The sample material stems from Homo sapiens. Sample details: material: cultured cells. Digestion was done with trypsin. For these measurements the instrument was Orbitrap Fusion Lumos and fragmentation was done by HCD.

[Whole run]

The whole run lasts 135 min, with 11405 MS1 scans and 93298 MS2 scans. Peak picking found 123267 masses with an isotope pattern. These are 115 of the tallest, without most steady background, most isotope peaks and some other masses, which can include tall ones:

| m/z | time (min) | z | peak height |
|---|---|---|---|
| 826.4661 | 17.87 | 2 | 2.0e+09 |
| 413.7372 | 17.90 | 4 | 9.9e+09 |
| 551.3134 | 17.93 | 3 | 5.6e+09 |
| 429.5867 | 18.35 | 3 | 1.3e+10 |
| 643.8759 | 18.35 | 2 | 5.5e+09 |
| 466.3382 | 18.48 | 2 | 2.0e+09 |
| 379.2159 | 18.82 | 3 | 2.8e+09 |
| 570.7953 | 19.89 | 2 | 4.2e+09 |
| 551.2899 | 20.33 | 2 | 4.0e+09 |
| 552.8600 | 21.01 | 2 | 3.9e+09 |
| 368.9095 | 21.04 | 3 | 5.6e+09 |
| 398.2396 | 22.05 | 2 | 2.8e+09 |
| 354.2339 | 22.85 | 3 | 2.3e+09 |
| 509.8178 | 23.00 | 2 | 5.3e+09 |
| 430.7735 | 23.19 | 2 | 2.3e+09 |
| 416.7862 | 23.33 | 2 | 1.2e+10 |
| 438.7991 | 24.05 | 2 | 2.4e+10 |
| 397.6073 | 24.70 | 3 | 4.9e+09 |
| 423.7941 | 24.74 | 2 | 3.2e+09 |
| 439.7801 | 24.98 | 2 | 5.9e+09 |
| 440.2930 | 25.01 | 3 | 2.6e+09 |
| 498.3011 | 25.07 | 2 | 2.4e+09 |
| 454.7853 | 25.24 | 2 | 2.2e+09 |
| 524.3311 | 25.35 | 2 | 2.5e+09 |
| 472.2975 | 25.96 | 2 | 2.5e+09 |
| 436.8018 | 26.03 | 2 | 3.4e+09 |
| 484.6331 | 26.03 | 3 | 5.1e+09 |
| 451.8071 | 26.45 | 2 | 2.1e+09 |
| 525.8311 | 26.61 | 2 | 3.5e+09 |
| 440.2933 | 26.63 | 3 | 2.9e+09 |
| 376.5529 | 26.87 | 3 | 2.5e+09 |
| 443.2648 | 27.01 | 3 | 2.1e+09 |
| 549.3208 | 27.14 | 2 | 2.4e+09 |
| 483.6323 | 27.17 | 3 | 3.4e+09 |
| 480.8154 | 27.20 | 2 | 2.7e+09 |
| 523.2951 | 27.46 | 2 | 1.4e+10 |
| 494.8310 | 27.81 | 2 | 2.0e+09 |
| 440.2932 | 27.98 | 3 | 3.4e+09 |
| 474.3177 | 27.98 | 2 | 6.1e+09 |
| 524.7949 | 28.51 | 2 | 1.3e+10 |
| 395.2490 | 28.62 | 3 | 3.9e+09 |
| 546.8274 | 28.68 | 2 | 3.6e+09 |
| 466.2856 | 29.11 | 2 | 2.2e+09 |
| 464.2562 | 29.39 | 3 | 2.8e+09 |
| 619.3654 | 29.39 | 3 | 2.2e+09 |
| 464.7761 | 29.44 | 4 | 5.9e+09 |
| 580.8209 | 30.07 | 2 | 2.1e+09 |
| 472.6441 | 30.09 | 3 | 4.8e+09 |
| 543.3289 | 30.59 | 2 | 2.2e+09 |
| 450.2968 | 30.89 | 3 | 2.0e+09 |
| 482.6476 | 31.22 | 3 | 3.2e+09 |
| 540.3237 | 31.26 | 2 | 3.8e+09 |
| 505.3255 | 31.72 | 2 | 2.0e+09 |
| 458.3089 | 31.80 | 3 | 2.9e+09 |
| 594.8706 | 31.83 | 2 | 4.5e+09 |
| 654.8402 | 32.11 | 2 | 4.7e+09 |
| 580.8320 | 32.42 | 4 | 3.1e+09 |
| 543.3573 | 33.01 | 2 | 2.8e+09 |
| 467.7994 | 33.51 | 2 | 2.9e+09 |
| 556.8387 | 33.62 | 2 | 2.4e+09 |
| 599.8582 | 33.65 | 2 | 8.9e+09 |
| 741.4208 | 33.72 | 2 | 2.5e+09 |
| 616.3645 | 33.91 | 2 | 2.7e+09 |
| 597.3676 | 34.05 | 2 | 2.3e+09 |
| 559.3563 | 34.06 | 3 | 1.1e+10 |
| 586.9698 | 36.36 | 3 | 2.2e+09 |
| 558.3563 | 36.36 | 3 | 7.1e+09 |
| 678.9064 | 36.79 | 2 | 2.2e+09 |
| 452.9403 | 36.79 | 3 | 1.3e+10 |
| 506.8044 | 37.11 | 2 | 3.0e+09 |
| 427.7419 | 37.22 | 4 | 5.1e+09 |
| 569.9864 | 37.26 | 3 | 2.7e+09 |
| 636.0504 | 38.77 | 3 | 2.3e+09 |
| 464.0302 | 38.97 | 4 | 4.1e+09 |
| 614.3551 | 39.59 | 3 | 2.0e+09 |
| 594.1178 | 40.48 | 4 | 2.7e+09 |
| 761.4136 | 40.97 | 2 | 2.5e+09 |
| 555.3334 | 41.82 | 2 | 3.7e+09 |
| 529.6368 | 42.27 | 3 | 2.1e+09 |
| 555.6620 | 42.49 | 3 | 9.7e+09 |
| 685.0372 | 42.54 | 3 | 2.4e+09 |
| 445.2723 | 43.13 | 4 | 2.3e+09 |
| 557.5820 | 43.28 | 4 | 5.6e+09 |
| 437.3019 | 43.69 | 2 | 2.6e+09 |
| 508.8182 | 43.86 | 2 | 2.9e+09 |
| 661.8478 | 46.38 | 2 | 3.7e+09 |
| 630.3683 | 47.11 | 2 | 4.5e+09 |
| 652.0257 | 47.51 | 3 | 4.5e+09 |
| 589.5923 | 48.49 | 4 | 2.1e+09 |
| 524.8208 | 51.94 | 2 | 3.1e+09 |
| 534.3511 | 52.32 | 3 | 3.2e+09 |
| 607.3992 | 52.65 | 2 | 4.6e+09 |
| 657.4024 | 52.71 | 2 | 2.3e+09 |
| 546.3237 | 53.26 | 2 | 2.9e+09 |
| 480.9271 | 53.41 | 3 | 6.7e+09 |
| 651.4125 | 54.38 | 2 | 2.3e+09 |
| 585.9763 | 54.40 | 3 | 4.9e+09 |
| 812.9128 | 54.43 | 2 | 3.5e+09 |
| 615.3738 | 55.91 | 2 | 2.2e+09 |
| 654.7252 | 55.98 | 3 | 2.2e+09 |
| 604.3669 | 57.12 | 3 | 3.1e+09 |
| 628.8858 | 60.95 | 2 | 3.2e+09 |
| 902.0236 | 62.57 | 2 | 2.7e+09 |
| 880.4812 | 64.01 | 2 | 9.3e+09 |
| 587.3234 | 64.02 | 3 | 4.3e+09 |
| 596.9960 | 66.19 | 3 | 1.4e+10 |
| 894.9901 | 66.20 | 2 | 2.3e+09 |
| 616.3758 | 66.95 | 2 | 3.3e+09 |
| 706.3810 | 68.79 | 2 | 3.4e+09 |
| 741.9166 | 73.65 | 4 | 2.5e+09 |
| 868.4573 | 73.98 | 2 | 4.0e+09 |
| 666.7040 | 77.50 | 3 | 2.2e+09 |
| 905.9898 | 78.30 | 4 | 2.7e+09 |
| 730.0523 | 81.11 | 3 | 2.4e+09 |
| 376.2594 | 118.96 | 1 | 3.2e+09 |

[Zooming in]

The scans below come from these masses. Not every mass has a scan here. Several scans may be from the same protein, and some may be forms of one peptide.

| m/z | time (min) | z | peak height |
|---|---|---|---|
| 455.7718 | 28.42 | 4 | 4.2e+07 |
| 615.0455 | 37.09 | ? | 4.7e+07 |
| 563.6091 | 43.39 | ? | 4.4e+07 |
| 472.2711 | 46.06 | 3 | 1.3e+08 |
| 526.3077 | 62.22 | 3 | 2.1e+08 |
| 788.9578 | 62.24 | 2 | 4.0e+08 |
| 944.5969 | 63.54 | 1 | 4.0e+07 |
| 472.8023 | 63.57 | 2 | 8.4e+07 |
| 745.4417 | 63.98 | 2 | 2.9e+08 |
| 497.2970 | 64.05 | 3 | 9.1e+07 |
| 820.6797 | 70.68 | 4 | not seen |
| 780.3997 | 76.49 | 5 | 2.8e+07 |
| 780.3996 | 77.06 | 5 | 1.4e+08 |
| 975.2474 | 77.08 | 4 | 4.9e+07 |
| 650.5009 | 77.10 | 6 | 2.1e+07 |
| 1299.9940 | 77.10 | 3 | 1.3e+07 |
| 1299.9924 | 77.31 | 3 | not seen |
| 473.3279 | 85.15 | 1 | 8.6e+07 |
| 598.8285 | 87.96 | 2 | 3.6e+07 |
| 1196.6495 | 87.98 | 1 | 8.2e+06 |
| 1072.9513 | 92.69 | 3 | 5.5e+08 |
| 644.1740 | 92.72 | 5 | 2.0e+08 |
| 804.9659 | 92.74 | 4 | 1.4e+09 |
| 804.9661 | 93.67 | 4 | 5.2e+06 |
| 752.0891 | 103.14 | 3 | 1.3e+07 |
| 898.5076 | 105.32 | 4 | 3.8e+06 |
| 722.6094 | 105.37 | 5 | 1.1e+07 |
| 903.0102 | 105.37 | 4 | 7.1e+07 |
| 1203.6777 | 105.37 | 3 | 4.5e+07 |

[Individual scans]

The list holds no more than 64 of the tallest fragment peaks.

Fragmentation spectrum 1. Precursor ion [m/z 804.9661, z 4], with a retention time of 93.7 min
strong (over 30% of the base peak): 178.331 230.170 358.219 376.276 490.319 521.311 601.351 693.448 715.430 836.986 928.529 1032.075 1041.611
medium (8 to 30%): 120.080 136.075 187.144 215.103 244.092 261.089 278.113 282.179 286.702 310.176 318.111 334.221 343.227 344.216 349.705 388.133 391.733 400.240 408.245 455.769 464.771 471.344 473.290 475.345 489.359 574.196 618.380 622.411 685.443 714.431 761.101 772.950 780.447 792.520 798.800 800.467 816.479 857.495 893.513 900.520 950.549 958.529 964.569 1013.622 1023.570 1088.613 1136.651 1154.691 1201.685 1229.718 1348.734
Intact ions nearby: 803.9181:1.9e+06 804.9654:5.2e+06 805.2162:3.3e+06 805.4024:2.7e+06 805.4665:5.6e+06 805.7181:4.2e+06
Possible identities:
1) [Acetyl]-ATLK[TMT6plex]DQLIYNLLK[TMT6plex]EEQTPQNK[TMT6plex] [firm]
From: L-lactate dehydrogenase A chain (LDHA, P00338)
Assignments: 136.075: Imm-Y, 215.103: b2+, 230.170: cleaved tag, 244.092: int DQ, 278.113: int YN, 310.176: b3-H2O+, 334.221: b4-H2O++, 343.227: b4++, 349.705: y4-NH3++, 358.219: y4++, 376.276: y1+, 391.733: b5-H2O++, 455.769: b6-H2O++, 464.771: b6++, 473.290: y2-NH3+, 490.319: y2+, 521.311: b7++, 601.351: y3-NH3+, 618.380: y3+, 685.443: b4+, 714.431: int LK[TMT6plex]DQ, 715.430: y4+, 772.950: b11++, 780.447: y9++, 800.467: b5+, 816.479: y5+, 836.986: y10++, 928.529: b6+, 950.549: y12++, 1013.622: a7+, 1023.570: y13-NH3++, 1032.075: y13++, 1041.611: b7+, 1088.613: y14++, 1136.651: y15-NH3++, 1154.691: b8+

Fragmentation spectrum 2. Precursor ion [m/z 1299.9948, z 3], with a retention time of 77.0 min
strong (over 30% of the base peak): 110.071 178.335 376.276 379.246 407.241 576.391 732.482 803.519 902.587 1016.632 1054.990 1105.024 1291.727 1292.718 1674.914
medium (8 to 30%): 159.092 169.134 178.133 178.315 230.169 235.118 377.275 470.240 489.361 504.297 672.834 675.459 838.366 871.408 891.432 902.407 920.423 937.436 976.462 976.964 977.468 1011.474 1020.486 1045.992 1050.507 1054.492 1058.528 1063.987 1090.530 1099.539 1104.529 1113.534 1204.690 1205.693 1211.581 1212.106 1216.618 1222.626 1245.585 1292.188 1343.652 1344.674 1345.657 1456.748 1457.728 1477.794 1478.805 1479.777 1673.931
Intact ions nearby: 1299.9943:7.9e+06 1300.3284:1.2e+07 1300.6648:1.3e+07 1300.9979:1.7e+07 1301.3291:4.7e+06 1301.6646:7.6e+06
Possible identities:
1) LGVHPLSC[Carbamidomethyl]HGWVLGEHGDSSVPVWSGMNVAGVSLK[TMT6plex] [firm]
From: L-lactate dehydrogenase A chain (LDHA, P00338)
Assignments: 110.071: Imm-H, 159.092: Imm-W, 230.169: cleaved tag, 235.118: int HP, 376.276: y1+, 379.246: a4+, 407.241: b4+, 470.240: int PVWS, 489.361: y2+, 504.297: b5+, 576.391: y3+, 675.459: y4+, 732.482: y5+, 803.519: y6+, 902.587: y7+, 976.462: b18++, 976.964: b18++ isotope, 977.468: b18++ 2nd isotope, 1016.632: y8+, 1054.492: b20-H2O++, 1054.990: b20-H2O++ isotope, 1058.528: b10+, 1204.690: y10+, 1205.693: y10+ isotope, 1291.727: y11+, 1343.652: b12+, 1456.748: b13+, 1477.794: y12+, 1478.805: y12+ isotope, 1673.931: y14+

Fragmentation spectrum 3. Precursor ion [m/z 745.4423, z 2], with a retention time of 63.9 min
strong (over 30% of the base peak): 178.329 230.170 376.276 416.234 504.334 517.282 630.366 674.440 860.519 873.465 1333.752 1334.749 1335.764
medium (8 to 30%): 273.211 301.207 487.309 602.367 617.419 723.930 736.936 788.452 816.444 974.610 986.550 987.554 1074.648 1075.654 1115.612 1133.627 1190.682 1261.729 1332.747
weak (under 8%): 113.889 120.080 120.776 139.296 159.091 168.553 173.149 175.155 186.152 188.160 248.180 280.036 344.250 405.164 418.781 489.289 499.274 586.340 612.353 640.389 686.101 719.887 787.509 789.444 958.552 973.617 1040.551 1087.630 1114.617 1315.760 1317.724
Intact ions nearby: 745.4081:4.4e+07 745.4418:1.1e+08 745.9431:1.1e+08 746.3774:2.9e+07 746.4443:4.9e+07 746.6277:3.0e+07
Possible identities:
1) [TMT6plex]-ADTLWGIQK[TMT6plex] [firm]
From: L-lactate dehydrogenase A chain (LDHA, P00338)
Assignments: 159.091: Imm-W, 230.170: cleaved tag, 273.211: a1+, 301.207: b1+, 376.276: y1+, 416.234: b2+, 487.309: y6++, 489.289: a3+, 499.274: b3-H2O+, 504.334: y2+, 517.282: b3+, 586.340: y8-H2O++, 602.367: a4+, 612.353: b4-H2O+, 617.419: y3+, 630.366: b4+, 674.440: y4+, 736.936: precursor-NH3++, 788.452: a5+, 816.444: b5+, 860.519: y5+, 873.465: b6+, 958.552: a7+, 986.550: b7+, 987.554: b7+ isotope, 1074.648: y7+, 1114.617: b8+

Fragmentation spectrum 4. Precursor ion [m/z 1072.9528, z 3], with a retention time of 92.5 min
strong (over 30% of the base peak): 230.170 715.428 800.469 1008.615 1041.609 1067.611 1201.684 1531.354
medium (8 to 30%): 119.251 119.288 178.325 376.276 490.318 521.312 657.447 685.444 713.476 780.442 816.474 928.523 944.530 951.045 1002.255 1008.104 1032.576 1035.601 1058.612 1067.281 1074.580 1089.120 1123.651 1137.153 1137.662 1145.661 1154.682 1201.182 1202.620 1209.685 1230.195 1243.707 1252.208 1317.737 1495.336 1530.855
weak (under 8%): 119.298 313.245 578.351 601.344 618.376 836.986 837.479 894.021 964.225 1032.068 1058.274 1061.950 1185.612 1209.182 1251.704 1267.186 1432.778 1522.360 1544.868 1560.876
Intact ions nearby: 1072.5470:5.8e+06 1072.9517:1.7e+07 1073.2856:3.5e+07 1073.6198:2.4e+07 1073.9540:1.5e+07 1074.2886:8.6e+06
Same neutral mass as scan 1, at another charge. Recurring here: scan 1's y1+, y2+, y3+, y4+, y5+, y9++, y10++ and y13++.
Possible identities:
1) [Acetyl]-ATLK[TMT6plex]DQLIYNLLK[TMT6plex]EEQTPQNK[TMT6plex] [firm]
From: L-lactate dehydrogenase A chain (LDHA, P00338)
Assignments: 230.170: cleaved tag, 376.276: y1+, 490.318: y2+, 521.312: b7++, 601.344: y3-NH3+, 618.376: y3+, 657.447: a4+, 685.444: b4+, 713.476: int LLK[TMT6plex]E, 715.428: y4+, 780.442: y9++, 800.469: b5+, 816.474: y5+, 836.986: y10++, 928.523: b6+, 944.530: y6+, 1008.104: b13++, 1032.068: y13++, 1032.576: y13++ isotope, 1041.609: b7+, 1067.281: precursor-NH3+++, 1067.611: precursor-NH3+++ isotope, 1137.153: b15++, 1137.662: b8-NH3+, 1154.682: b8+, 1185.612: y8-NH3+, 1201.182: b16++, 1201.684: b16++ isotope, 1202.620: y8+, 1209.182: y16++, 1209.685: y16++ isotope, 1251.704: b17++, 1317.737: b9+, 1544.868: b11+

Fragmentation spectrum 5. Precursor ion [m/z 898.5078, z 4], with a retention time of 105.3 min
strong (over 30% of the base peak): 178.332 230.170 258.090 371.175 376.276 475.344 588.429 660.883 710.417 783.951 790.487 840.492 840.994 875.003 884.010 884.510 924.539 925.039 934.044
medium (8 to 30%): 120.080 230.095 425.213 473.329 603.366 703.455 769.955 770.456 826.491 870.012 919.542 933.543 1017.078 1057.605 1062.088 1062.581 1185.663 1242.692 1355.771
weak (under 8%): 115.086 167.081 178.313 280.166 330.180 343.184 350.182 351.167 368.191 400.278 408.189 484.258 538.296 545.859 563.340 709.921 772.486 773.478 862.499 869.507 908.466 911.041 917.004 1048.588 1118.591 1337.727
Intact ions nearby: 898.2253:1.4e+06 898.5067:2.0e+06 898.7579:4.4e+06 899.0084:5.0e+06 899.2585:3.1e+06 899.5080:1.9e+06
Possible identities:
1) [TMT6plex]-GLYGIK[TMT6plex]DDVFLSVPC[Carbamidomethyl]ILGQN[Ammonia-loss]GISDLVK[TMT6plex] [fair]
From: L-lactate dehydrogenase A chain (LDHA, P00338), if the peptide is right
Assignments: 120.080: Imm-F, 230.095: int PC[Carbamidomethyl]-CO, 230.170: cleaved tag, 258.090: int PC[Carbamidomethyl], 371.175: int PC[Carbamidomethyl]I, 376.276: y1+, 400.278: b2+, 475.344: y2+, 484.258: int PC[Carbamidomethyl]IL, 545.859: b6++, 563.340: b3+, 588.429: y3+, 603.366: b7++, 660.883: b8++, 703.455: y4+, 710.417: b9++, 783.951: b10++, 790.487: y5+, 840.492: b11++, 840.994: b11++ isotope, 875.003: b12-H2O++, 884.010: b12++, 884.510: b12++ isotope, 924.539: b13-H2O++, 925.039: b13-H2O++ isotope, 933.543: b13++, 934.044: b13++ isotope, 1057.605: y8+, 1062.088: b15++, 1062.581: b15++ isotope, 1185.663: y9+, 1242.692: y10+, 1355.771: y11+

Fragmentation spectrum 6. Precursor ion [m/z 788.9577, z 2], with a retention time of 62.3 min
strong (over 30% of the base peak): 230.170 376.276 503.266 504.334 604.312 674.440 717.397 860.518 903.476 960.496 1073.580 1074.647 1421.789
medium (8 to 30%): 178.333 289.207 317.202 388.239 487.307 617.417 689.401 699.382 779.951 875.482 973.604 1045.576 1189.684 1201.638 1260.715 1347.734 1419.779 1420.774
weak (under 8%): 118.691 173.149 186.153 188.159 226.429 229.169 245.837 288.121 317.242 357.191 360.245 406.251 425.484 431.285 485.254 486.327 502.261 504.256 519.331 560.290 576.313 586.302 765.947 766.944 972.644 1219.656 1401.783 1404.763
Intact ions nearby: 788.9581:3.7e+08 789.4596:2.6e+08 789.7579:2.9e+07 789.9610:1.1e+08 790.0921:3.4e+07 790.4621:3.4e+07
Against scan 3, this peptide measures about 87.03 Da heavier. Recurring here: scan 3's y1+, y2+, y3+, y4+, y5+, y6++ and y7+. Shifted by that mass: that scan's b1+ to 388.239 (b2+ here), b2+ to 503.266 (b3+ here), b3+ to 604.312 (b4+ here), b4+ to 717.397 (b5+ here), b5+ to 903.476 (b6+ here).
Possible identities:
1) [TMT6plex]-SADTLWGIQK[TMT6plex] [firm]
From: L-lactate dehydrogenase A chain (LDHA, P00338)
Assignments: 230.170: cleaved tag, 288.121: int ADT, 289.207: a1+, 317.202: b1+, 357.191: int LWG, 360.245: a2+, 376.276: y1+, 388.239: b2+, 485.254: b3-H2O+, 486.327: y2-H2O+, 487.307: y6++, 503.266: b3+, 504.334: y2+, 586.302: b4-H2O+, 604.312: b4+, 617.417: y3+, 674.440: y4+, 689.401: a5+, 699.382: b5-H2O+, 717.397: b5+, 779.951: precursor-H2O++, 860.518: y5+, 875.482: a6+, 903.476: b6+, 960.496: b7+, 973.604: y6+, 1073.580: b8+, 1074.647: y7+, 1189.684: y8+, 1201.638: b9+, 1260.715: y9+

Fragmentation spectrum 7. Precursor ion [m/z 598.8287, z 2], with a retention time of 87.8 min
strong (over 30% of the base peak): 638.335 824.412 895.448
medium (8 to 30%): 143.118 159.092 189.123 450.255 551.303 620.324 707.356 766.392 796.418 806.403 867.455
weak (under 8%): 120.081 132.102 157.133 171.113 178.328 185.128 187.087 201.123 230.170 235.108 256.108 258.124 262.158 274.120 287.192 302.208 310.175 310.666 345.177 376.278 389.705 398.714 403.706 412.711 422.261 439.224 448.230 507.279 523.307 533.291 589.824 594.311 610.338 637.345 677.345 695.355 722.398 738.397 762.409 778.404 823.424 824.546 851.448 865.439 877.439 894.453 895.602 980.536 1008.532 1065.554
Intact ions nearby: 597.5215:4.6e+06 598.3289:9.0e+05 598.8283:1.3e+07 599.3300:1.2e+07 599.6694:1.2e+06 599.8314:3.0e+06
Possible identities:
1) [TMT6plex]-GYTSWAIGL [firm]
From: L-lactate dehydrogenase A chain (LDHA, P00338) (or a close relative)
Assignments: 132.102: y1+, 157.133: int AI-CO, 159.092: Imm-W, 171.113: y2-H2O+, 185.128: int AI, 189.123: y2+, 230.170: cleaved tag, 256.108: int SW-H2O, 258.124: int WA, 274.120: int SW, 287.192: b1+, 302.208: y3+, 422.261: a2+, 450.255: b2+, 523.307: a3+, 533.291: b3-H2O+, 551.303: b3+, 589.824: precursor-H2O++, 610.338: a4+, 620.324: b4-H2O+, 638.335: b4+, 796.418: a5+, 806.403: b5-H2O+, 824.412: b5+, 867.455: a6+, 877.439: b6-H2O+, 895.448: b6+, 980.536: a7+, 1008.532: b7+, 1065.554: b8+

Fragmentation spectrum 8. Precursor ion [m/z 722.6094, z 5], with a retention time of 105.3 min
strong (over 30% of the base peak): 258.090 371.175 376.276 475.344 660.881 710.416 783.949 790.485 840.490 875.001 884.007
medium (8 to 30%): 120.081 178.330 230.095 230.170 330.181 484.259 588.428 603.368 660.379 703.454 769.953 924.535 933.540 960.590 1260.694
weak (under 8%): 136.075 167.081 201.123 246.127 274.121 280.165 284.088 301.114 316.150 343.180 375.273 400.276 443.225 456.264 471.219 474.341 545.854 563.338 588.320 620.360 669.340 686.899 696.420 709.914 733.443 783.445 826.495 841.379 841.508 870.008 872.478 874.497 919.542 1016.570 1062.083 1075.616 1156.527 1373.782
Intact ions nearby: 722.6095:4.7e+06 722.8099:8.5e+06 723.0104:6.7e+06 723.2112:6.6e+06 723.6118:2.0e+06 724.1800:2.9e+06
Possible identities:
1) [TMT6plex]-GLYGIK[TMT6plex]DDVFLSVPC[Carbamidomethyl]ILGQN[Deamidated]GISDLVK[TMT6plex] [firm]
From: L-lactate dehydrogenase A chain (LDHA, P00338)
Assignments: 120.081: Imm-F, 136.075: Imm-Y, 201.123: int LS, 230.095: int PC[Carbamidomethyl]-CO, 230.170: cleaved tag, 246.127: int C[Carbamidomethyl]I-CO, 258.090: int PC[Carbamidomethyl], 274.121: int C[Carbamidomethyl]I, 301.114: int GQN[Deamidated], 316.150: int ISD, 371.175: int PC[Carbamidomethyl]I, 376.276: y1+, 400.276: b2+, 475.344: y2+, 484.259: int PC[Carbamidomethyl]IL, 545.854: b6++, 563.338: b3+, 588.320: int K[TMT6plex]DD, 588.428: y3+, 603.368: b7++, 620.360: b4+, 660.881: b8++, 669.340: int PC[Carbamidomethyl]ILGQ, 703.454: y4+, 710.416: b9++, 733.443: b5+, 783.949: b10++, 790.485: y5+, 840.490: b11++, 872.478: y14++, 875.001: b12-H2O++, 884.007: b12++, 924.535: b13-H2O++, 933.540: b13++, 960.590: y7+, 1062.083: b15++, 1075.616: y8+, 1260.694: y10+, 1373.782: y11+

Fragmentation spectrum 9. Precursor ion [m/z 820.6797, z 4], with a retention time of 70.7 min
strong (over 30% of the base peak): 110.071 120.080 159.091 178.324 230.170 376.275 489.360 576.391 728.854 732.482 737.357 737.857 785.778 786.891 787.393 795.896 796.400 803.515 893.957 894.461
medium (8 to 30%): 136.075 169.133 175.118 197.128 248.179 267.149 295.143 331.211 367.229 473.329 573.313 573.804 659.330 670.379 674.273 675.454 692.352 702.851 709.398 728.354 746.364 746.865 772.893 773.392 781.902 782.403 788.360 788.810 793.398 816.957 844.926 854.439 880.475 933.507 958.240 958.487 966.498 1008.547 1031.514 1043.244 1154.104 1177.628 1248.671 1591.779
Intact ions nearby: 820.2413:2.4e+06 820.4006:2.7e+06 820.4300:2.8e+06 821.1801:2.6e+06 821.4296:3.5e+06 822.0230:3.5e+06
Against scan 2, the neutral mass is about 618.27 Da lighter. Recurring here: that scan's y1+, y2+, y3+, y4+, y5+ and y6+.
Possible identities:
1) [TMT6plex]-HGWVLGEHGDSSVPVWSGM[Oxidation]NVAGVSLK[TMT6plex] [good]
From: L-lactate dehydrogenase A chain (LDHA, P00338)
Assignments: 110.071: Imm-H, 159.091: Imm-W, 230.170: cleaved tag, 367.229: b1+, 376.275: y1+, 489.360: y2+, 576.391: y3+, 659.330: b10++, 675.454: y4+, 702.851: b11++, 709.398: b4+, 732.482: y5+, 737.357: b12-H2O++, 737.857: b12-H2O++ isotope, 746.364: b12++, 746.865: b12++ isotope, 786.891: b13-H2O++, 787.393: b13-H2O++ isotope, 795.896: b13++, 796.400: b13++ isotope, 803.515: y6+, 893.957: b15++, 894.461: b15++ isotope, 1008.547: b7+

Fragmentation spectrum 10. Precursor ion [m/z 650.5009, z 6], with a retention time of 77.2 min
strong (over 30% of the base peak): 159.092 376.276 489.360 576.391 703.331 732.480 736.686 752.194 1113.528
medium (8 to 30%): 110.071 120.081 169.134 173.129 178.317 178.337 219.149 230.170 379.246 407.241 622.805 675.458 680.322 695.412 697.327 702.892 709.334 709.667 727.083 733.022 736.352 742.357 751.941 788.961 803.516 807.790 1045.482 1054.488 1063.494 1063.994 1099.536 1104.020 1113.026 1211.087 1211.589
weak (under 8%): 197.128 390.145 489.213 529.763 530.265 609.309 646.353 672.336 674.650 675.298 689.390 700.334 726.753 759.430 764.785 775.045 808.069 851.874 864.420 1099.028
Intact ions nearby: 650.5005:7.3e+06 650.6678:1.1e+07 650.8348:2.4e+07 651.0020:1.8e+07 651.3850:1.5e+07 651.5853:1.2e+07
Same neutral mass as scan 2, in a different charge state and at about the same time. Shared peaks include that scan's b4+, y1+, y2+, y3+, y4+, y5+ and y6+.
Possible identities:
1) LGVHPLSC[Carbamidomethyl]HGWVLGEHGDSSVPVWSGMNVAGVSLK[TMT6plex] [good]
From: L-lactate dehydrogenase A chain (LDHA, P00338)
Assignments: 110.071: Imm-H, 159.092: Imm-W, 169.134: int VP-CO, 197.128: int VP, 230.170: cleaved tag, 376.276: y1+, 379.246: a4+, 390.145: int SGMN, 407.241: b4+, 489.360: y2+, 529.763: b10++, 530.265: b10++ isotope, 576.391: y3+, 622.805: b11++, 672.336: b12++, 675.458: y4+, 680.322: b19+++, 709.334: b20+++, 709.667: b20+++ isotope, 732.480: y5+, 742.357: b21+++, 803.516: y6+, 1054.488: b20-H2O++, 1063.494: b20++, 1063.994: b20++ isotope, 1104.020: b21-H2O++, 1113.026: b21++, 1113.528: b21++ isotope, 1211.087: b23++, 1211.589: b23++ isotope

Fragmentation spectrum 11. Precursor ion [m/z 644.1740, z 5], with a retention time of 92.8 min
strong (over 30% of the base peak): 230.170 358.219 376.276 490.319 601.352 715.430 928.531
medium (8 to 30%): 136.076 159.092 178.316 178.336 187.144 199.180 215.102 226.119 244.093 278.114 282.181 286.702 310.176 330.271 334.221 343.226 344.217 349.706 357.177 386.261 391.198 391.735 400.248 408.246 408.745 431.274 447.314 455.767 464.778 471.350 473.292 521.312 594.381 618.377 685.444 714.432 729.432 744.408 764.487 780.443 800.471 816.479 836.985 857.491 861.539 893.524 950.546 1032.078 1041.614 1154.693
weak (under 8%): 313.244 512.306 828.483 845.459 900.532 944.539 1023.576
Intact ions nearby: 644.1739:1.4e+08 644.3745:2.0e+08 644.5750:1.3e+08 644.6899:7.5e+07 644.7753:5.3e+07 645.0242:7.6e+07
The same neutral mass as scan 1, in a different charge state. Recurring here: scan 1's y3+, y4+, y4++, y5+, y9++, y10++, y12++ and y13++.
Possible identities:
1) [Acetyl]-ATLK[TMT6plex]DQLIYNLLK[TMT6plex]EEQTPQNK[TMT6plex] [firm]
From: L-lactate dehydrogenase A chain (LDHA, P00338)
Assignments: 136.076: Imm-Y, 215.102: b2+, 226.119: int PQ, 230.170: cleaved tag, 244.093: int DQ, 278.114: int YN, 310.176: b3-H2O+, 334.221: b4-H2O++, 343.226: b4++, 349.706: y4-NH3++, 357.177: int DQL, 358.219: y4++, 376.276: y1+, 391.198: int IYN, 391.735: b5-H2O++, 408.745: y5++, 455.767: b6-H2O++, 471.350: int LK[TMT6plex], 473.292: y2-NH3+, 490.319: y2+, 512.306: b7-H2O++, 521.312: b7++, 601.352: y3-NH3+, 618.377: y3+, 685.444: b4+, 714.432: int LK[TMT6plex]DQ, 715.430: y4+, 729.432: int LK[TMT6plex]EE, 744.408: int K[TMT6plex]EEQ, 780.443: y9++, 800.471: b5+, 816.479: y5+, 836.985: y10++, 893.524: y11++, 900.532: a6+, 928.531: b6+, 944.539: y6+, 950.546: y12++, 1023.576: y13-NH3++, 1032.078: y13++, 1041.614: b7+, 1154.693: b8+

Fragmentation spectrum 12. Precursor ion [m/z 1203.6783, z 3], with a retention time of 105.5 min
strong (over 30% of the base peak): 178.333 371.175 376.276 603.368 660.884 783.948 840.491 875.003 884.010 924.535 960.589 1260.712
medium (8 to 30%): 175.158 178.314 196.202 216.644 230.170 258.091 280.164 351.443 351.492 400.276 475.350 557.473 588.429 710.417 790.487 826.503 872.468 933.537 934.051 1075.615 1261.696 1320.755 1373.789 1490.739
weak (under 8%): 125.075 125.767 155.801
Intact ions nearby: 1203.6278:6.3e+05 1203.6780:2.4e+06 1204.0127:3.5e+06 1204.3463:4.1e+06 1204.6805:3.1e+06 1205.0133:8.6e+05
The same neutral mass as scan 8, at another charge and at about the same time. Recurring here: scan 8's y2+, y3+, y5+, y7+, y8+, y10+, y11+ and y14++.
Possible identities:
1) [TMT6plex]-GLYGIK[TMT6plex]DDVFLSVPC[Carbamidomethyl]ILGQN[Deamidated]GISDLVK[TMT6plex] [firm]
From: L-lactate dehydrogenase A chain (LDHA, P00338)
Assignments: 230.170: cleaved tag, 258.091: int PC[Carbamidomethyl], 371.175: int PC[Carbamidomethyl]I, 376.276: y1+, 400.276: b2+, 475.350: y2+, 588.429: y3+, 603.368: b7++, 660.884: b8++, 710.417: b9++, 783.948: b10++, 790.487: y5+, 840.491: b11++, 872.468: y14++, 875.003: b12-H2O++, 884.010: b12++, 924.535: b13-H2O++, 933.537: b13++, 960.589: y7+, 1075.615: y8+, 1260.712: y10+, 1320.755: b8+, 1373.789: y11+

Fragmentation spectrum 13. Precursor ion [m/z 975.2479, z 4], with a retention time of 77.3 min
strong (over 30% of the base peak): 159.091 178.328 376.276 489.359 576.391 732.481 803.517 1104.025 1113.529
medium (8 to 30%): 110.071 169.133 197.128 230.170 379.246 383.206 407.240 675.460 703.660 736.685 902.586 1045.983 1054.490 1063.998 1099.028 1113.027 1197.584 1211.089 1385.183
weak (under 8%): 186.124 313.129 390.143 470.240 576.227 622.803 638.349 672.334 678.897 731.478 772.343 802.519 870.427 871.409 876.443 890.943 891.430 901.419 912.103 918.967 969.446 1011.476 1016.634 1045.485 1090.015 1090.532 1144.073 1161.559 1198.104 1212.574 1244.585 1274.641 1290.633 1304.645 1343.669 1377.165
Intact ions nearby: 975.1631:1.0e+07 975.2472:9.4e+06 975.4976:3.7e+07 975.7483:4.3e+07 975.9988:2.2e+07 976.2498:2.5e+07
The same neutral mass as scan 2, in a different charge state and at about the same time. The peaks in common include that scan's y1+, y2+, y3+, y4+, y5+, y6+, y7+ and y8+.
Possible identities:
1) LGVHPLSC[Carbamidomethyl]HGWVLGEHGDSSVPVWSGMNVAGVSLK[TMT6plex] [good]
From: L-lactate dehydrogenase A chain (LDHA, P00338)
Assignments: 110.071: Imm-H, 159.091: Imm-W, 169.133: int VP-CO, 197.128: int VP, 230.170: cleaved tag, 376.276: y1+, 379.246: a4+, 383.206: int PVW, 390.143: int SGMN, 407.240: b4+, 470.240: int PVWS, 489.359: y2+, 576.391: y3+, 622.803: b11++, 672.334: b12++, 675.460: y4+, 732.481: y5+, 803.517: y6+, 902.586: y7+, 1016.634: y8+, 1054.490: b20-H2O++, 1104.025: b21-H2O++, 1113.027: b21++, 1113.529: b21++ isotope, 1161.559: b22++, 1211.089: b23++, 1343.669: b12+

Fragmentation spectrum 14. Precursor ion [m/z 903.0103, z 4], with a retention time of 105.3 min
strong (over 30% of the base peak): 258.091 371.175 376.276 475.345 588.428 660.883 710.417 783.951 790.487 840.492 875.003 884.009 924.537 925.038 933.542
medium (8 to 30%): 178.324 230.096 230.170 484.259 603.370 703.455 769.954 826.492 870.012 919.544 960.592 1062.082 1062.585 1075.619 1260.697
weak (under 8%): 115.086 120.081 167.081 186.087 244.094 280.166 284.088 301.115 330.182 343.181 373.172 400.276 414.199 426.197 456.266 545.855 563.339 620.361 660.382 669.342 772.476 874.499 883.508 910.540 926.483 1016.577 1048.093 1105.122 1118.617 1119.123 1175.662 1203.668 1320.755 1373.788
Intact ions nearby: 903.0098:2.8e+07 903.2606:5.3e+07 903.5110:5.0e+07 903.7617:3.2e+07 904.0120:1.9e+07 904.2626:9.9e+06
Same neutral mass as scan 12, in a different charge state and at about the same time. Recurring here: scan 12's y1+, y2+, y3+, y5+, y7+, y8+, y10+ and y11+.
Possible identities:
1) [TMT6plex]-GLYGIK[TMT6plex]DDVFLSVPC[Carbamidomethyl]ILGQN[Deamidated]GISDLVK[TMT6plex] [firm]
From: L-lactate dehydrogenase A chain (LDHA, P00338)
Assignments: 120.081: Imm-F, 186.087: int GQ, 230.096: int PC[Carbamidomethyl]-CO, 230.170: cleaved tag, 244.094: int QN[Deamidated], 258.091: int PC[Carbamidomethyl], 301.115: int GQN[Deamidated], 371.175: int PC[Carbamidomethyl]I, 373.172: int N[Deamidated]GIS, 376.276: y1+, 400.276: b2+, 414.199: int LGQN[Deamidated], 475.345: y2+, 484.259: int PC[Carbamidomethyl]IL, 545.855: b6++, 563.339: b3+, 588.428: y3+, 603.370: b7++, 620.361: b4+, 660.883: b8++, 669.342: int PC[Carbamidomethyl]ILGQ, 703.455: y4+, 710.417: b9++, 772.476: y5-H2O+, 783.951: b10++, 790.487: y5+, 840.492: b11++, 875.003: b12-H2O++, 884.009: b12++, 924.537: b13-H2O++, 925.038: b13-H2O++ isotope, 933.542: b13++, 960.592: y7+, 1062.082: b15++, 1062.585: b15++ isotope, 1075.619: y8+, 1118.617: b16++, 1119.123: b16++ isotope, 1203.668: y9+, 1260.697: y10+, 1320.755: b8+, 1373.788: y11+

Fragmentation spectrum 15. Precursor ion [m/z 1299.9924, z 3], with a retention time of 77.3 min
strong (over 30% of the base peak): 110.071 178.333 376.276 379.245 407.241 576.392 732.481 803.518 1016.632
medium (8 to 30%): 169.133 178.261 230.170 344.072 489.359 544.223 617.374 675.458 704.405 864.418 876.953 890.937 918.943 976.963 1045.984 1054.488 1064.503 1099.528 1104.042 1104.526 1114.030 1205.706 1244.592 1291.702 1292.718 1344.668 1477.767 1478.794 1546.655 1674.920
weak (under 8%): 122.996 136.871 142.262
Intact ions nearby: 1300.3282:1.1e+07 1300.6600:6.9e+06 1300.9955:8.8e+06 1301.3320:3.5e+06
Same neutral mass as scan 10, in a different charge state and at about the same time. The peaks in common include scan 10's b4+, y1+, y2+, y3+, y4+, y5+ and y6+.
Possible identities:
1) LGVHPLSC[Carbamidomethyl]HGWVLGEHGDSSVPVWSGMNVAGVSLK[TMT6plex] [good]
From: L-lactate dehydrogenase A chain (LDHA, P00338)
Assignments: 110.071: Imm-H, 230.170: cleaved tag, 376.276: y1+, 379.245: a4+, 407.241: b4+, 489.359: y2+, 576.392: y3+, 617.374: b6+, 675.458: y4+, 704.405: b7+, 732.481: y5+, 803.518: y6+, 918.943: b17++, 1016.632: y8+, 1054.488: b20-H2O++, 1104.042: b21-H2O++, 1244.592: b11+, 1291.702: y11+

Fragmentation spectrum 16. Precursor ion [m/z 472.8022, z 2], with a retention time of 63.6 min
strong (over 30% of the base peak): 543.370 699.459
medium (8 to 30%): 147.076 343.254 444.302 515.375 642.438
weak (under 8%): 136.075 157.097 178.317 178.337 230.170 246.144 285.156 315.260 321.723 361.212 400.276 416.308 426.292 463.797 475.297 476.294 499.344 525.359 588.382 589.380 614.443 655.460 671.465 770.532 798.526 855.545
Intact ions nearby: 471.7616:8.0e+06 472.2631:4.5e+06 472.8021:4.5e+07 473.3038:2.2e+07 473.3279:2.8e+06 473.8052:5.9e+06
Possible identities:
1) [TMT6plex]-ITVVGVGA [firm]
From: L-lactate dehydrogenase A chain (LDHA, P00338)
Assignments: 147.076: y2+, 157.097: int VG, 230.170: cleaved tag, 246.144: y3+, 285.156: y4-H2O+, 315.260: a1+, 343.254: b1+, 416.308: a2+, 426.292: b2-H2O+, 444.302: b2+, 463.797: precursor-H2O++, 515.375: a3+, 525.359: b3-H2O+, 543.370: b3+, 614.443: a4+, 642.438: b4+, 671.465: a5+, 699.459: b5+, 770.532: a6+, 798.526: b6+, 855.545: b7+

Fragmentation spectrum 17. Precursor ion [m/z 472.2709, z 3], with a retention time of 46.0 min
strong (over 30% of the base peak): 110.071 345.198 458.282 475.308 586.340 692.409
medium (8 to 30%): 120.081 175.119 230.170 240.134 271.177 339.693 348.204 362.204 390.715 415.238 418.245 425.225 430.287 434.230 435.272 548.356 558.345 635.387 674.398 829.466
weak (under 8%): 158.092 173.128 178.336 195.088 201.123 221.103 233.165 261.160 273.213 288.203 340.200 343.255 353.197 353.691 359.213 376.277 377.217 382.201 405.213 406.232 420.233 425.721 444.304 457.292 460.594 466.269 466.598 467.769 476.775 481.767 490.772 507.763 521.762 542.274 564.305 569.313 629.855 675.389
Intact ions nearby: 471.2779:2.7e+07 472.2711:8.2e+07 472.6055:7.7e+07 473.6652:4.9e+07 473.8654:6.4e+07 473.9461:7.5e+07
Possible identities:
1) [TMT6plex]-DLQHGSLFLR [firm]
From: L-lactate dehydrogenase A chain (LDHA, P00338)
Assignments: 110.071: Imm-H, 120.081: Imm-F, 158.092: y1-NH3+, 173.128: int SL-CO, 175.119: y1+, 195.088: int HG, 201.123: int SL, 230.170: cleaved tag, 233.165: int LF-CO, 261.160: int LF, 271.177: y2-NH3+, 288.203: y2+, 345.198: b1+, 353.197: b4-H2O++, 353.691: b4-NH3++, 362.204: b4++, 382.201: b5-NH3++, 390.715: b5++, 405.213: int GSLF, 406.232: y7-H2O++, 415.238: y7++, 418.245: y3-NH3+, 425.225: b6-H2O++, 425.721: b6-NH3++, 430.287: a2+, 434.230: b6++, 435.272: y3+, 458.282: b2+, 466.269: precursor-H2O+++, 466.598: precursor-NH3+++, 481.767: b7-H2O++, 490.772: b7++, 548.356: y4+, 558.345: a3+, 564.305: b8++, 569.313: b3-NH3+, 586.340: b3+, 635.387: y5+, 674.398: y6-H2O+, 675.389: y6-NH3+, 692.409: y6+, 829.466: y7+

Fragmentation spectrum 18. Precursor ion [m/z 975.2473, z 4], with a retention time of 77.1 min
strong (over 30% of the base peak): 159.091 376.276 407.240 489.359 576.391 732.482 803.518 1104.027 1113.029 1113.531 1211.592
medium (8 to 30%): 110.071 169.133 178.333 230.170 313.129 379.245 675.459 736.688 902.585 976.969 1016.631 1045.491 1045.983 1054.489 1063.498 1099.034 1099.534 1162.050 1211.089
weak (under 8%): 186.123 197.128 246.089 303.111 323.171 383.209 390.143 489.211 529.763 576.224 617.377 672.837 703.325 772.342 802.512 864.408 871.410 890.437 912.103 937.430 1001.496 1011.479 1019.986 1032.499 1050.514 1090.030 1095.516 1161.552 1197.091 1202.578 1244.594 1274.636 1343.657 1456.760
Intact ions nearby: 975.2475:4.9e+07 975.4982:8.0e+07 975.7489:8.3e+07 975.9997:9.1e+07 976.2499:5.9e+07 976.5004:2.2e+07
The same neutral mass as scan 10, in a different charge state and at about the same time. Recurring here: that scan's b21++, b23++, y1+, y2+, y3+, y4+, y5+ and y6+.
Possible identities:
1) LGVHPLSC[Carbamidomethyl]HGWVLGEHGDSSVPVWSGMNVAGVSLK[TMT6plex] [firm]
From: L-lactate dehydrogenase A chain (LDHA, P00338)
Assignments: 110.071: Imm-H, 159.091: Imm-W, 169.133: int VP-CO, 197.128: int VP, 230.170: cleaved tag, 246.089: int MN, 303.111: int GMN, 376.276: y1+, 379.245: a4+, 383.209: int PVW, 390.143: int SGMN, 407.240: b4+, 489.359: y2+, 529.763: b10++, 576.391: y3+, 617.377: b6+, 675.459: y4+, 732.482: y5+, 803.518: y6+, 890.437: b16++, 902.585: y7+, 1001.496: b9+, 1016.631: y8+, 1019.986: b19++, 1032.499: b29+++, 1054.489: b20-H2O++, 1063.498: b20++, 1104.027: b21-H2O++, 1113.029: b21++, 1113.531: b21++ isotope, 1161.552: b22++, 1162.050: b22++ isotope, 1211.089: b23++, 1211.592: b23++ isotope, 1244.594: b11+, 1343.657: b12+, 1456.760: b13+

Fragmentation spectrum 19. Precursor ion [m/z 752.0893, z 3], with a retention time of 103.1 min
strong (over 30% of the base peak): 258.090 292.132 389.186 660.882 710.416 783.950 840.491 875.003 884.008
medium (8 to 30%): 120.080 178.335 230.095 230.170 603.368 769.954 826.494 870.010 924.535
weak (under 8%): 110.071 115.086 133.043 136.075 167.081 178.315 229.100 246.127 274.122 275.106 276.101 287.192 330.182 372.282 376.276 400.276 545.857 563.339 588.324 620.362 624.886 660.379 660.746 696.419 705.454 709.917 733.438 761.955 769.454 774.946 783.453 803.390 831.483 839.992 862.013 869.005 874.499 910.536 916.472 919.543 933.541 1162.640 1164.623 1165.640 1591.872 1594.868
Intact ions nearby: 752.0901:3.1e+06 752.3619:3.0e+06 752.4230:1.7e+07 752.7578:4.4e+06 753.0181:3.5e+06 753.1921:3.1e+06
Against scan 8, the neutral mass is about 1354.76 Da lighter. Shared peaks include scan 8's b6++, b7++, b8++, b9++, b10++, b11++, b12++ and b13++.
Possible identities:
1) [TMT6plex]-GLYGIK[TMT6plex]DDVFLSVPC[Carbamidomethyl]I [firm]
From: L-lactate dehydrogenase A chain (LDHA, P00338)
Assignments: 120.080: Imm-F, 133.043: Imm-C(cam), 136.075: Imm-Y, 230.095: int PC[Carbamidomethyl]-CO, 230.170: cleaved tag, 258.090: int PC[Carbamidomethyl], 274.122: y2-H2O+, 287.192: b1+, 292.132: y2+, 372.282: a2+, 389.186: y3+, 400.276: b2+, 545.857: b6++, 563.339: b3+, 603.368: b7++, 620.362: b4+, 660.882: b8++, 705.454: a5+, 710.416: b9++, 733.438: b5+, 774.946: b10-H2O++, 783.950: b10++, 831.483: b11-H2O++, 840.491: b11++, 875.003: b12-H2O++, 884.008: b12++, 924.535: b13-H2O++, 933.541: b13++

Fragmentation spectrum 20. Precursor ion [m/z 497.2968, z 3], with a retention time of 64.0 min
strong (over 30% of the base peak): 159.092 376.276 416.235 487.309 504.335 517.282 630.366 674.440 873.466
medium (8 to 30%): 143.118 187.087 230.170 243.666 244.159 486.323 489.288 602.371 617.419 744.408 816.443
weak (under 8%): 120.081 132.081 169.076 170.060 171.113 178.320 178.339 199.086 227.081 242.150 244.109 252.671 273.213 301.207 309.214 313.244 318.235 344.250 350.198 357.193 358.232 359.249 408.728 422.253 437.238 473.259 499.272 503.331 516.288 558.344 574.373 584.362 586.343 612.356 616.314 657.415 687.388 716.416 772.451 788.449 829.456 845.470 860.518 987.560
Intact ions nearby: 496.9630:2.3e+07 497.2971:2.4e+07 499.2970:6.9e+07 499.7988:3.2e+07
Same neutral mass as scan 3, at another charge and at about the same time. Recurring here: scan 3's b5+, b6+, y1+, y2+, y3+, y4+, y5+ and y6++.
Possible identities:
1) [TMT6plex]-ADTLWGIQK[TMT6plex] [firm]
From: L-lactate dehydrogenase A chain (LDHA, P00338)
Assignments: 143.118: int GI-CO, 159.092: Imm-W, 171.113: int GI, 230.170: cleaved tag, 242.150: int IQ, 244.109: int WG, 244.159: y2-NH3++, 252.671: y2++, 273.213: a1+, 301.207: b1+, 309.214: y3++, 357.193: int LWG, 359.249: y1-NH3+, 376.276: y1+, 416.235: b2+, 422.253: y5-NH3++, 486.323: y2-H2O+, 487.309: y6++, 489.288: a3+, 499.272: b3-H2O+, 504.335: y2+, 517.282: b3+, 586.343: y8-H2O++, 602.371: a4+, 612.356: b4-H2O+, 617.419: y3+, 630.366: b4+, 657.415: y4-NH3+, 674.440: y4+, 788.449: a5+, 816.443: b5+, 845.470: a6+, 860.518: y5+, 873.466: b6+

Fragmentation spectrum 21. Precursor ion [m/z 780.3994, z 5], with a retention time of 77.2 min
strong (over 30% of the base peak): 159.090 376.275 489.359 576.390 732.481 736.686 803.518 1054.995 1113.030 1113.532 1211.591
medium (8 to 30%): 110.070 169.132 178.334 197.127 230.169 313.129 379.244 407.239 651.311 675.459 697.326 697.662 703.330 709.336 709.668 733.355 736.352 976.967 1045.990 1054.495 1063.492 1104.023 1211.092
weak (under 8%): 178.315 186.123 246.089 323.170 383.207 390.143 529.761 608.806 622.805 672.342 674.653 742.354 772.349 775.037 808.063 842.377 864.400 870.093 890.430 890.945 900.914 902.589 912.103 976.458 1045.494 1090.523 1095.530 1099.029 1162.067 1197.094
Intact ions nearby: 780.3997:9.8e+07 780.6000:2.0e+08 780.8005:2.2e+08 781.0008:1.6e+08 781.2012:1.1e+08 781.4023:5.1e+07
Same neutral mass as scan 18, in a different charge state and at about the same time. The peaks in common include scan 18's b23++, y1+, y2+, y3+, y4+, y5+, y6+ and y7+.
Possible identities:
1) LGVHPLSC[Carbamidomethyl]HGWVLGEHGDSSVPVWSGMNVAGVSLK[TMT6plex] [good]
From: L-lactate dehydrogenase A chain (LDHA, P00338)
Assignments: 110.070: Imm-H, 159.090: Imm-W, 169.132: int VP-CO, 197.127: int VP, 230.169: cleaved tag, 246.089: int MN, 376.275: y1+, 379.244: a4+, 383.207: int PVW, 390.143: int SGMN, 407.239: b4+, 489.359: y2+, 529.761: b10++, 576.390: y3+, 622.805: b11++, 651.311: b18+++, 672.342: b12++, 675.459: y4+, 709.336: b20+++, 709.668: b20+++ isotope, 732.481: y5+, 742.354: b21+++, 803.518: y6+, 890.430: b16++, 902.589: y7+, 976.458: b18++, 976.967: b18++ isotope, 1054.495: b20-H2O++, 1054.995: b20-H2O++ isotope, 1063.492: b20++, 1104.023: b21-H2O++, 1113.030: b21++, 1113.532: b21++ isotope, 1211.092: b23++, 1211.591: b23++ isotope

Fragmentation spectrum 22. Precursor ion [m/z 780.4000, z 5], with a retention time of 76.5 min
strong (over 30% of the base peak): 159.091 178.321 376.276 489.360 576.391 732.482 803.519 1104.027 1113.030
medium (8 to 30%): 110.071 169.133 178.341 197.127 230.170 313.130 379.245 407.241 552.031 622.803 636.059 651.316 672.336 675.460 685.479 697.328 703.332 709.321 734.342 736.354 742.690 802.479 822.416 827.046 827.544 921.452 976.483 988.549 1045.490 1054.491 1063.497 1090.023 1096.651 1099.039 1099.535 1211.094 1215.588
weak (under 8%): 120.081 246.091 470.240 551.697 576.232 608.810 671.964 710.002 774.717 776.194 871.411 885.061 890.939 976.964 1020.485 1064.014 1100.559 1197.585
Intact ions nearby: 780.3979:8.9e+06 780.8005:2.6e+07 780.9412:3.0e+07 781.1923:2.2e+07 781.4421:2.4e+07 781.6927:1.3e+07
Same neutral mass as scan 2, at another charge and at about the same time. Shared peaks include that scan's b4+, y1+, y2+, y3+, y4+, y5+ and y6+.
Possible identities:
1) LGVHPLSC[Carbamidomethyl]HGWVLGEHGDSSVPVWSGMNVAGVSLK[TMT6plex] [good]
From: L-lactate dehydrogenase A chain (LDHA, P00338)
Assignments: 110.071: Imm-H, 159.091: Imm-W, 169.133: int VP-CO, 197.127: int VP, 230.170: cleaved tag, 246.091: int MN, 376.276: y1+, 379.245: a4+, 407.241: b4+, 470.240: int PVWS, 489.360: y2+, 576.391: y3+, 622.803: b11++, 651.316: b18+++, 672.336: b12++, 675.460: y4+, 732.482: y5+, 803.519: y6+, 1054.491: b20-H2O++, 1063.497: b20++, 1104.027: b21-H2O++, 1113.030: b21++, 1211.094: b23++

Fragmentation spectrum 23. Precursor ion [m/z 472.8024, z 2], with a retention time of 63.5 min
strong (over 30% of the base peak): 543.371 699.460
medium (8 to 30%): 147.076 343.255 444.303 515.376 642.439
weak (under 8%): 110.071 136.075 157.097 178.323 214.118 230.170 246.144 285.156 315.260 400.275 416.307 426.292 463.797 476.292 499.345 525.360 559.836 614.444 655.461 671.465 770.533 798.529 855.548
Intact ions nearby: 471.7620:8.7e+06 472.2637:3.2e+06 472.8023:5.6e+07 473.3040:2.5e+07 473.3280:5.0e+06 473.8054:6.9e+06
The same precursor as scan 16 and at about the same time. The peaks in common include scan 16's b2+, b3+, b4+, b5+, b6+, b7+, y2+ and y3+.
Possible identities:
1) [TMT6plex]-ITVVGVGA [firm]
From: L-lactate dehydrogenase A chain (LDHA, P00338)
Assignments: 147.076: y2+, 157.097: int VG, 214.118: int GVG, 230.170: cleaved tag, 246.144: y3+, 285.156: y4-H2O+, 315.260: a1+, 343.255: b1+, 416.307: a2+, 426.292: b2-H2O+, 444.303: b2+, 463.797: precursor-H2O++, 515.376: a3+, 525.360: b3-H2O+, 543.371: b3+, 614.444: a4+, 642.439: b4+, 671.465: a5+, 699.460: b5+, 770.533: a6+, 798.529: b6+, 855.548: b7+

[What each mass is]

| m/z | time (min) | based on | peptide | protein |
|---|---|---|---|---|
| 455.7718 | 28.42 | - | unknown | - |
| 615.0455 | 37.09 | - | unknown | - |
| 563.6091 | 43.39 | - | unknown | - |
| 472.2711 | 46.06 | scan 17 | [TMT6plex]-DLQHGSLFLR | LDHA |
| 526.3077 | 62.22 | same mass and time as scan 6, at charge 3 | [TMT6plex]-SADTLWGIQK[TMT6plex] | LDHA |
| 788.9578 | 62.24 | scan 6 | [TMT6plex]-SADTLWGIQK[TMT6plex] | LDHA |
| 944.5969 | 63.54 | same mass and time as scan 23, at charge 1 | [TMT6plex]-ITVVGVGA | LDHA |
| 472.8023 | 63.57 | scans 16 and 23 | [TMT6plex]-ITVVGVGA | LDHA |
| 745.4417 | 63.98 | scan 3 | [TMT6plex]-ADTLWGIQK[TMT6plex] | LDHA |
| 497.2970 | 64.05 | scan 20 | [TMT6plex]-ADTLWGIQK[TMT6plex] | LDHA |
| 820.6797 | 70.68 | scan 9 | [TMT6plex]-HGWVLGEHGDSSVPVWSGM[Oxidation]NVAGVSLK[TMT6plex] | LDHA |
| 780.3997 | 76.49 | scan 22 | LGVHPLSC[Carbamidomethyl]HGWVLGEHGDSSVPVWSGMNVAGVSLK[TMT6plex] | LDHA |
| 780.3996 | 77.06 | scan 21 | LGVHPLSC[Carbamidomethyl]HGWVLGEHGDSSVPVWSGMNVAGVSLK[TMT6plex] | LDHA |
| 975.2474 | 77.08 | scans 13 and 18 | LGVHPLSC[Carbamidomethyl]HGWVLGEHGDSSVPVWSGMNVAGVSLK[TMT6plex] | LDHA |
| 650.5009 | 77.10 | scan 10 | LGVHPLSC[Carbamidomethyl]HGWVLGEHGDSSVPVWSGMNVAGVSLK[TMT6plex] | LDHA |
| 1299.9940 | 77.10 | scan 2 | LGVHPLSC[Carbamidomethyl]HGWVLGEHGDSSVPVWSGMNVAGVSLK[TMT6plex] | LDHA |
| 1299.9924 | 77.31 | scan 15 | LGVHPLSC[Carbamidomethyl]HGWVLGEHGDSSVPVWSGMNVAGVSLK[TMT6plex] | LDHA |
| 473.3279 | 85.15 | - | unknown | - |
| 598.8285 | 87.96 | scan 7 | [TMT6plex]-GYTSWAIGL | LDHA (or a close relative) |
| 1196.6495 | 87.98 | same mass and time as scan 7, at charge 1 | [TMT6plex]-GYTSWAIGL | LDHA (or a close relative) |
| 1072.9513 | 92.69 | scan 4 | [Acetyl]-ATLK[TMT6plex]DQLIYNLLK[TMT6plex]EEQTPQNK[TMT6plex] | LDHA |
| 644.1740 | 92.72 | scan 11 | [Acetyl]-ATLK[TMT6plex]DQLIYNLLK[TMT6plex]EEQTPQNK[TMT6plex] | LDHA |
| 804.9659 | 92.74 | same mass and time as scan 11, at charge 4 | [Acetyl]-ATLK[TMT6plex]DQLIYNLLK[TMT6plex]EEQTPQNK[TMT6plex] | LDHA |
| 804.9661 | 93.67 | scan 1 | [Acetyl]-ATLK[TMT6plex]DQLIYNLLK[TMT6plex]EEQTPQNK[TMT6plex] | LDHA |
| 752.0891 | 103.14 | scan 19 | [TMT6plex]-GLYGIK[TMT6plex]DDVFLSVPC[Carbamidomethyl]I | LDHA |
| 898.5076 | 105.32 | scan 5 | [TMT6plex]-GLYGIK[TMT6plex]DDVFLSVPC[Carbamidomethyl]ILGQN[Ammonia-loss]GISDLVK[TMT6plex] (uncertain) | LDHA, if the peptide is right |
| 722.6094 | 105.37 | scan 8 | [TMT6plex]-GLYGIK[TMT6plex]DDVFLSVPC[Carbamidomethyl]ILGQN[Deamidated]GISDLVK[TMT6plex] | LDHA |
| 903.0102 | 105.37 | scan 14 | [TMT6plex]-GLYGIK[TMT6plex]DDVFLSVPC[Carbamidomethyl]ILGQN[Deamidated]GISDLVK[TMT6plex] | LDHA |
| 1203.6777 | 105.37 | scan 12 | [TMT6plex]-GLYGIK[TMT6plex]DDVFLSVPC[Carbamidomethyl]ILGQN[Deamidated]GISDLVK[TMT6plex] | LDHA |

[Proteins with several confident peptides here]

- Scans 1, 2, 3, 4, 6, 7, 8, 9, 10, 11, 12, 13, 14, 15, 16, 17, 18, 19, 20, 21, 22 and 23: 10 peptides of L-lactate dehydrogenase A chain (LDHA, P00338). These scans cover residues 2-30, 64-73, 178-212, 246-254, 279-305 and 319-328 of its 332 residues. 1 of the peptides could also come from a close relative. Scan 5 may belong here too.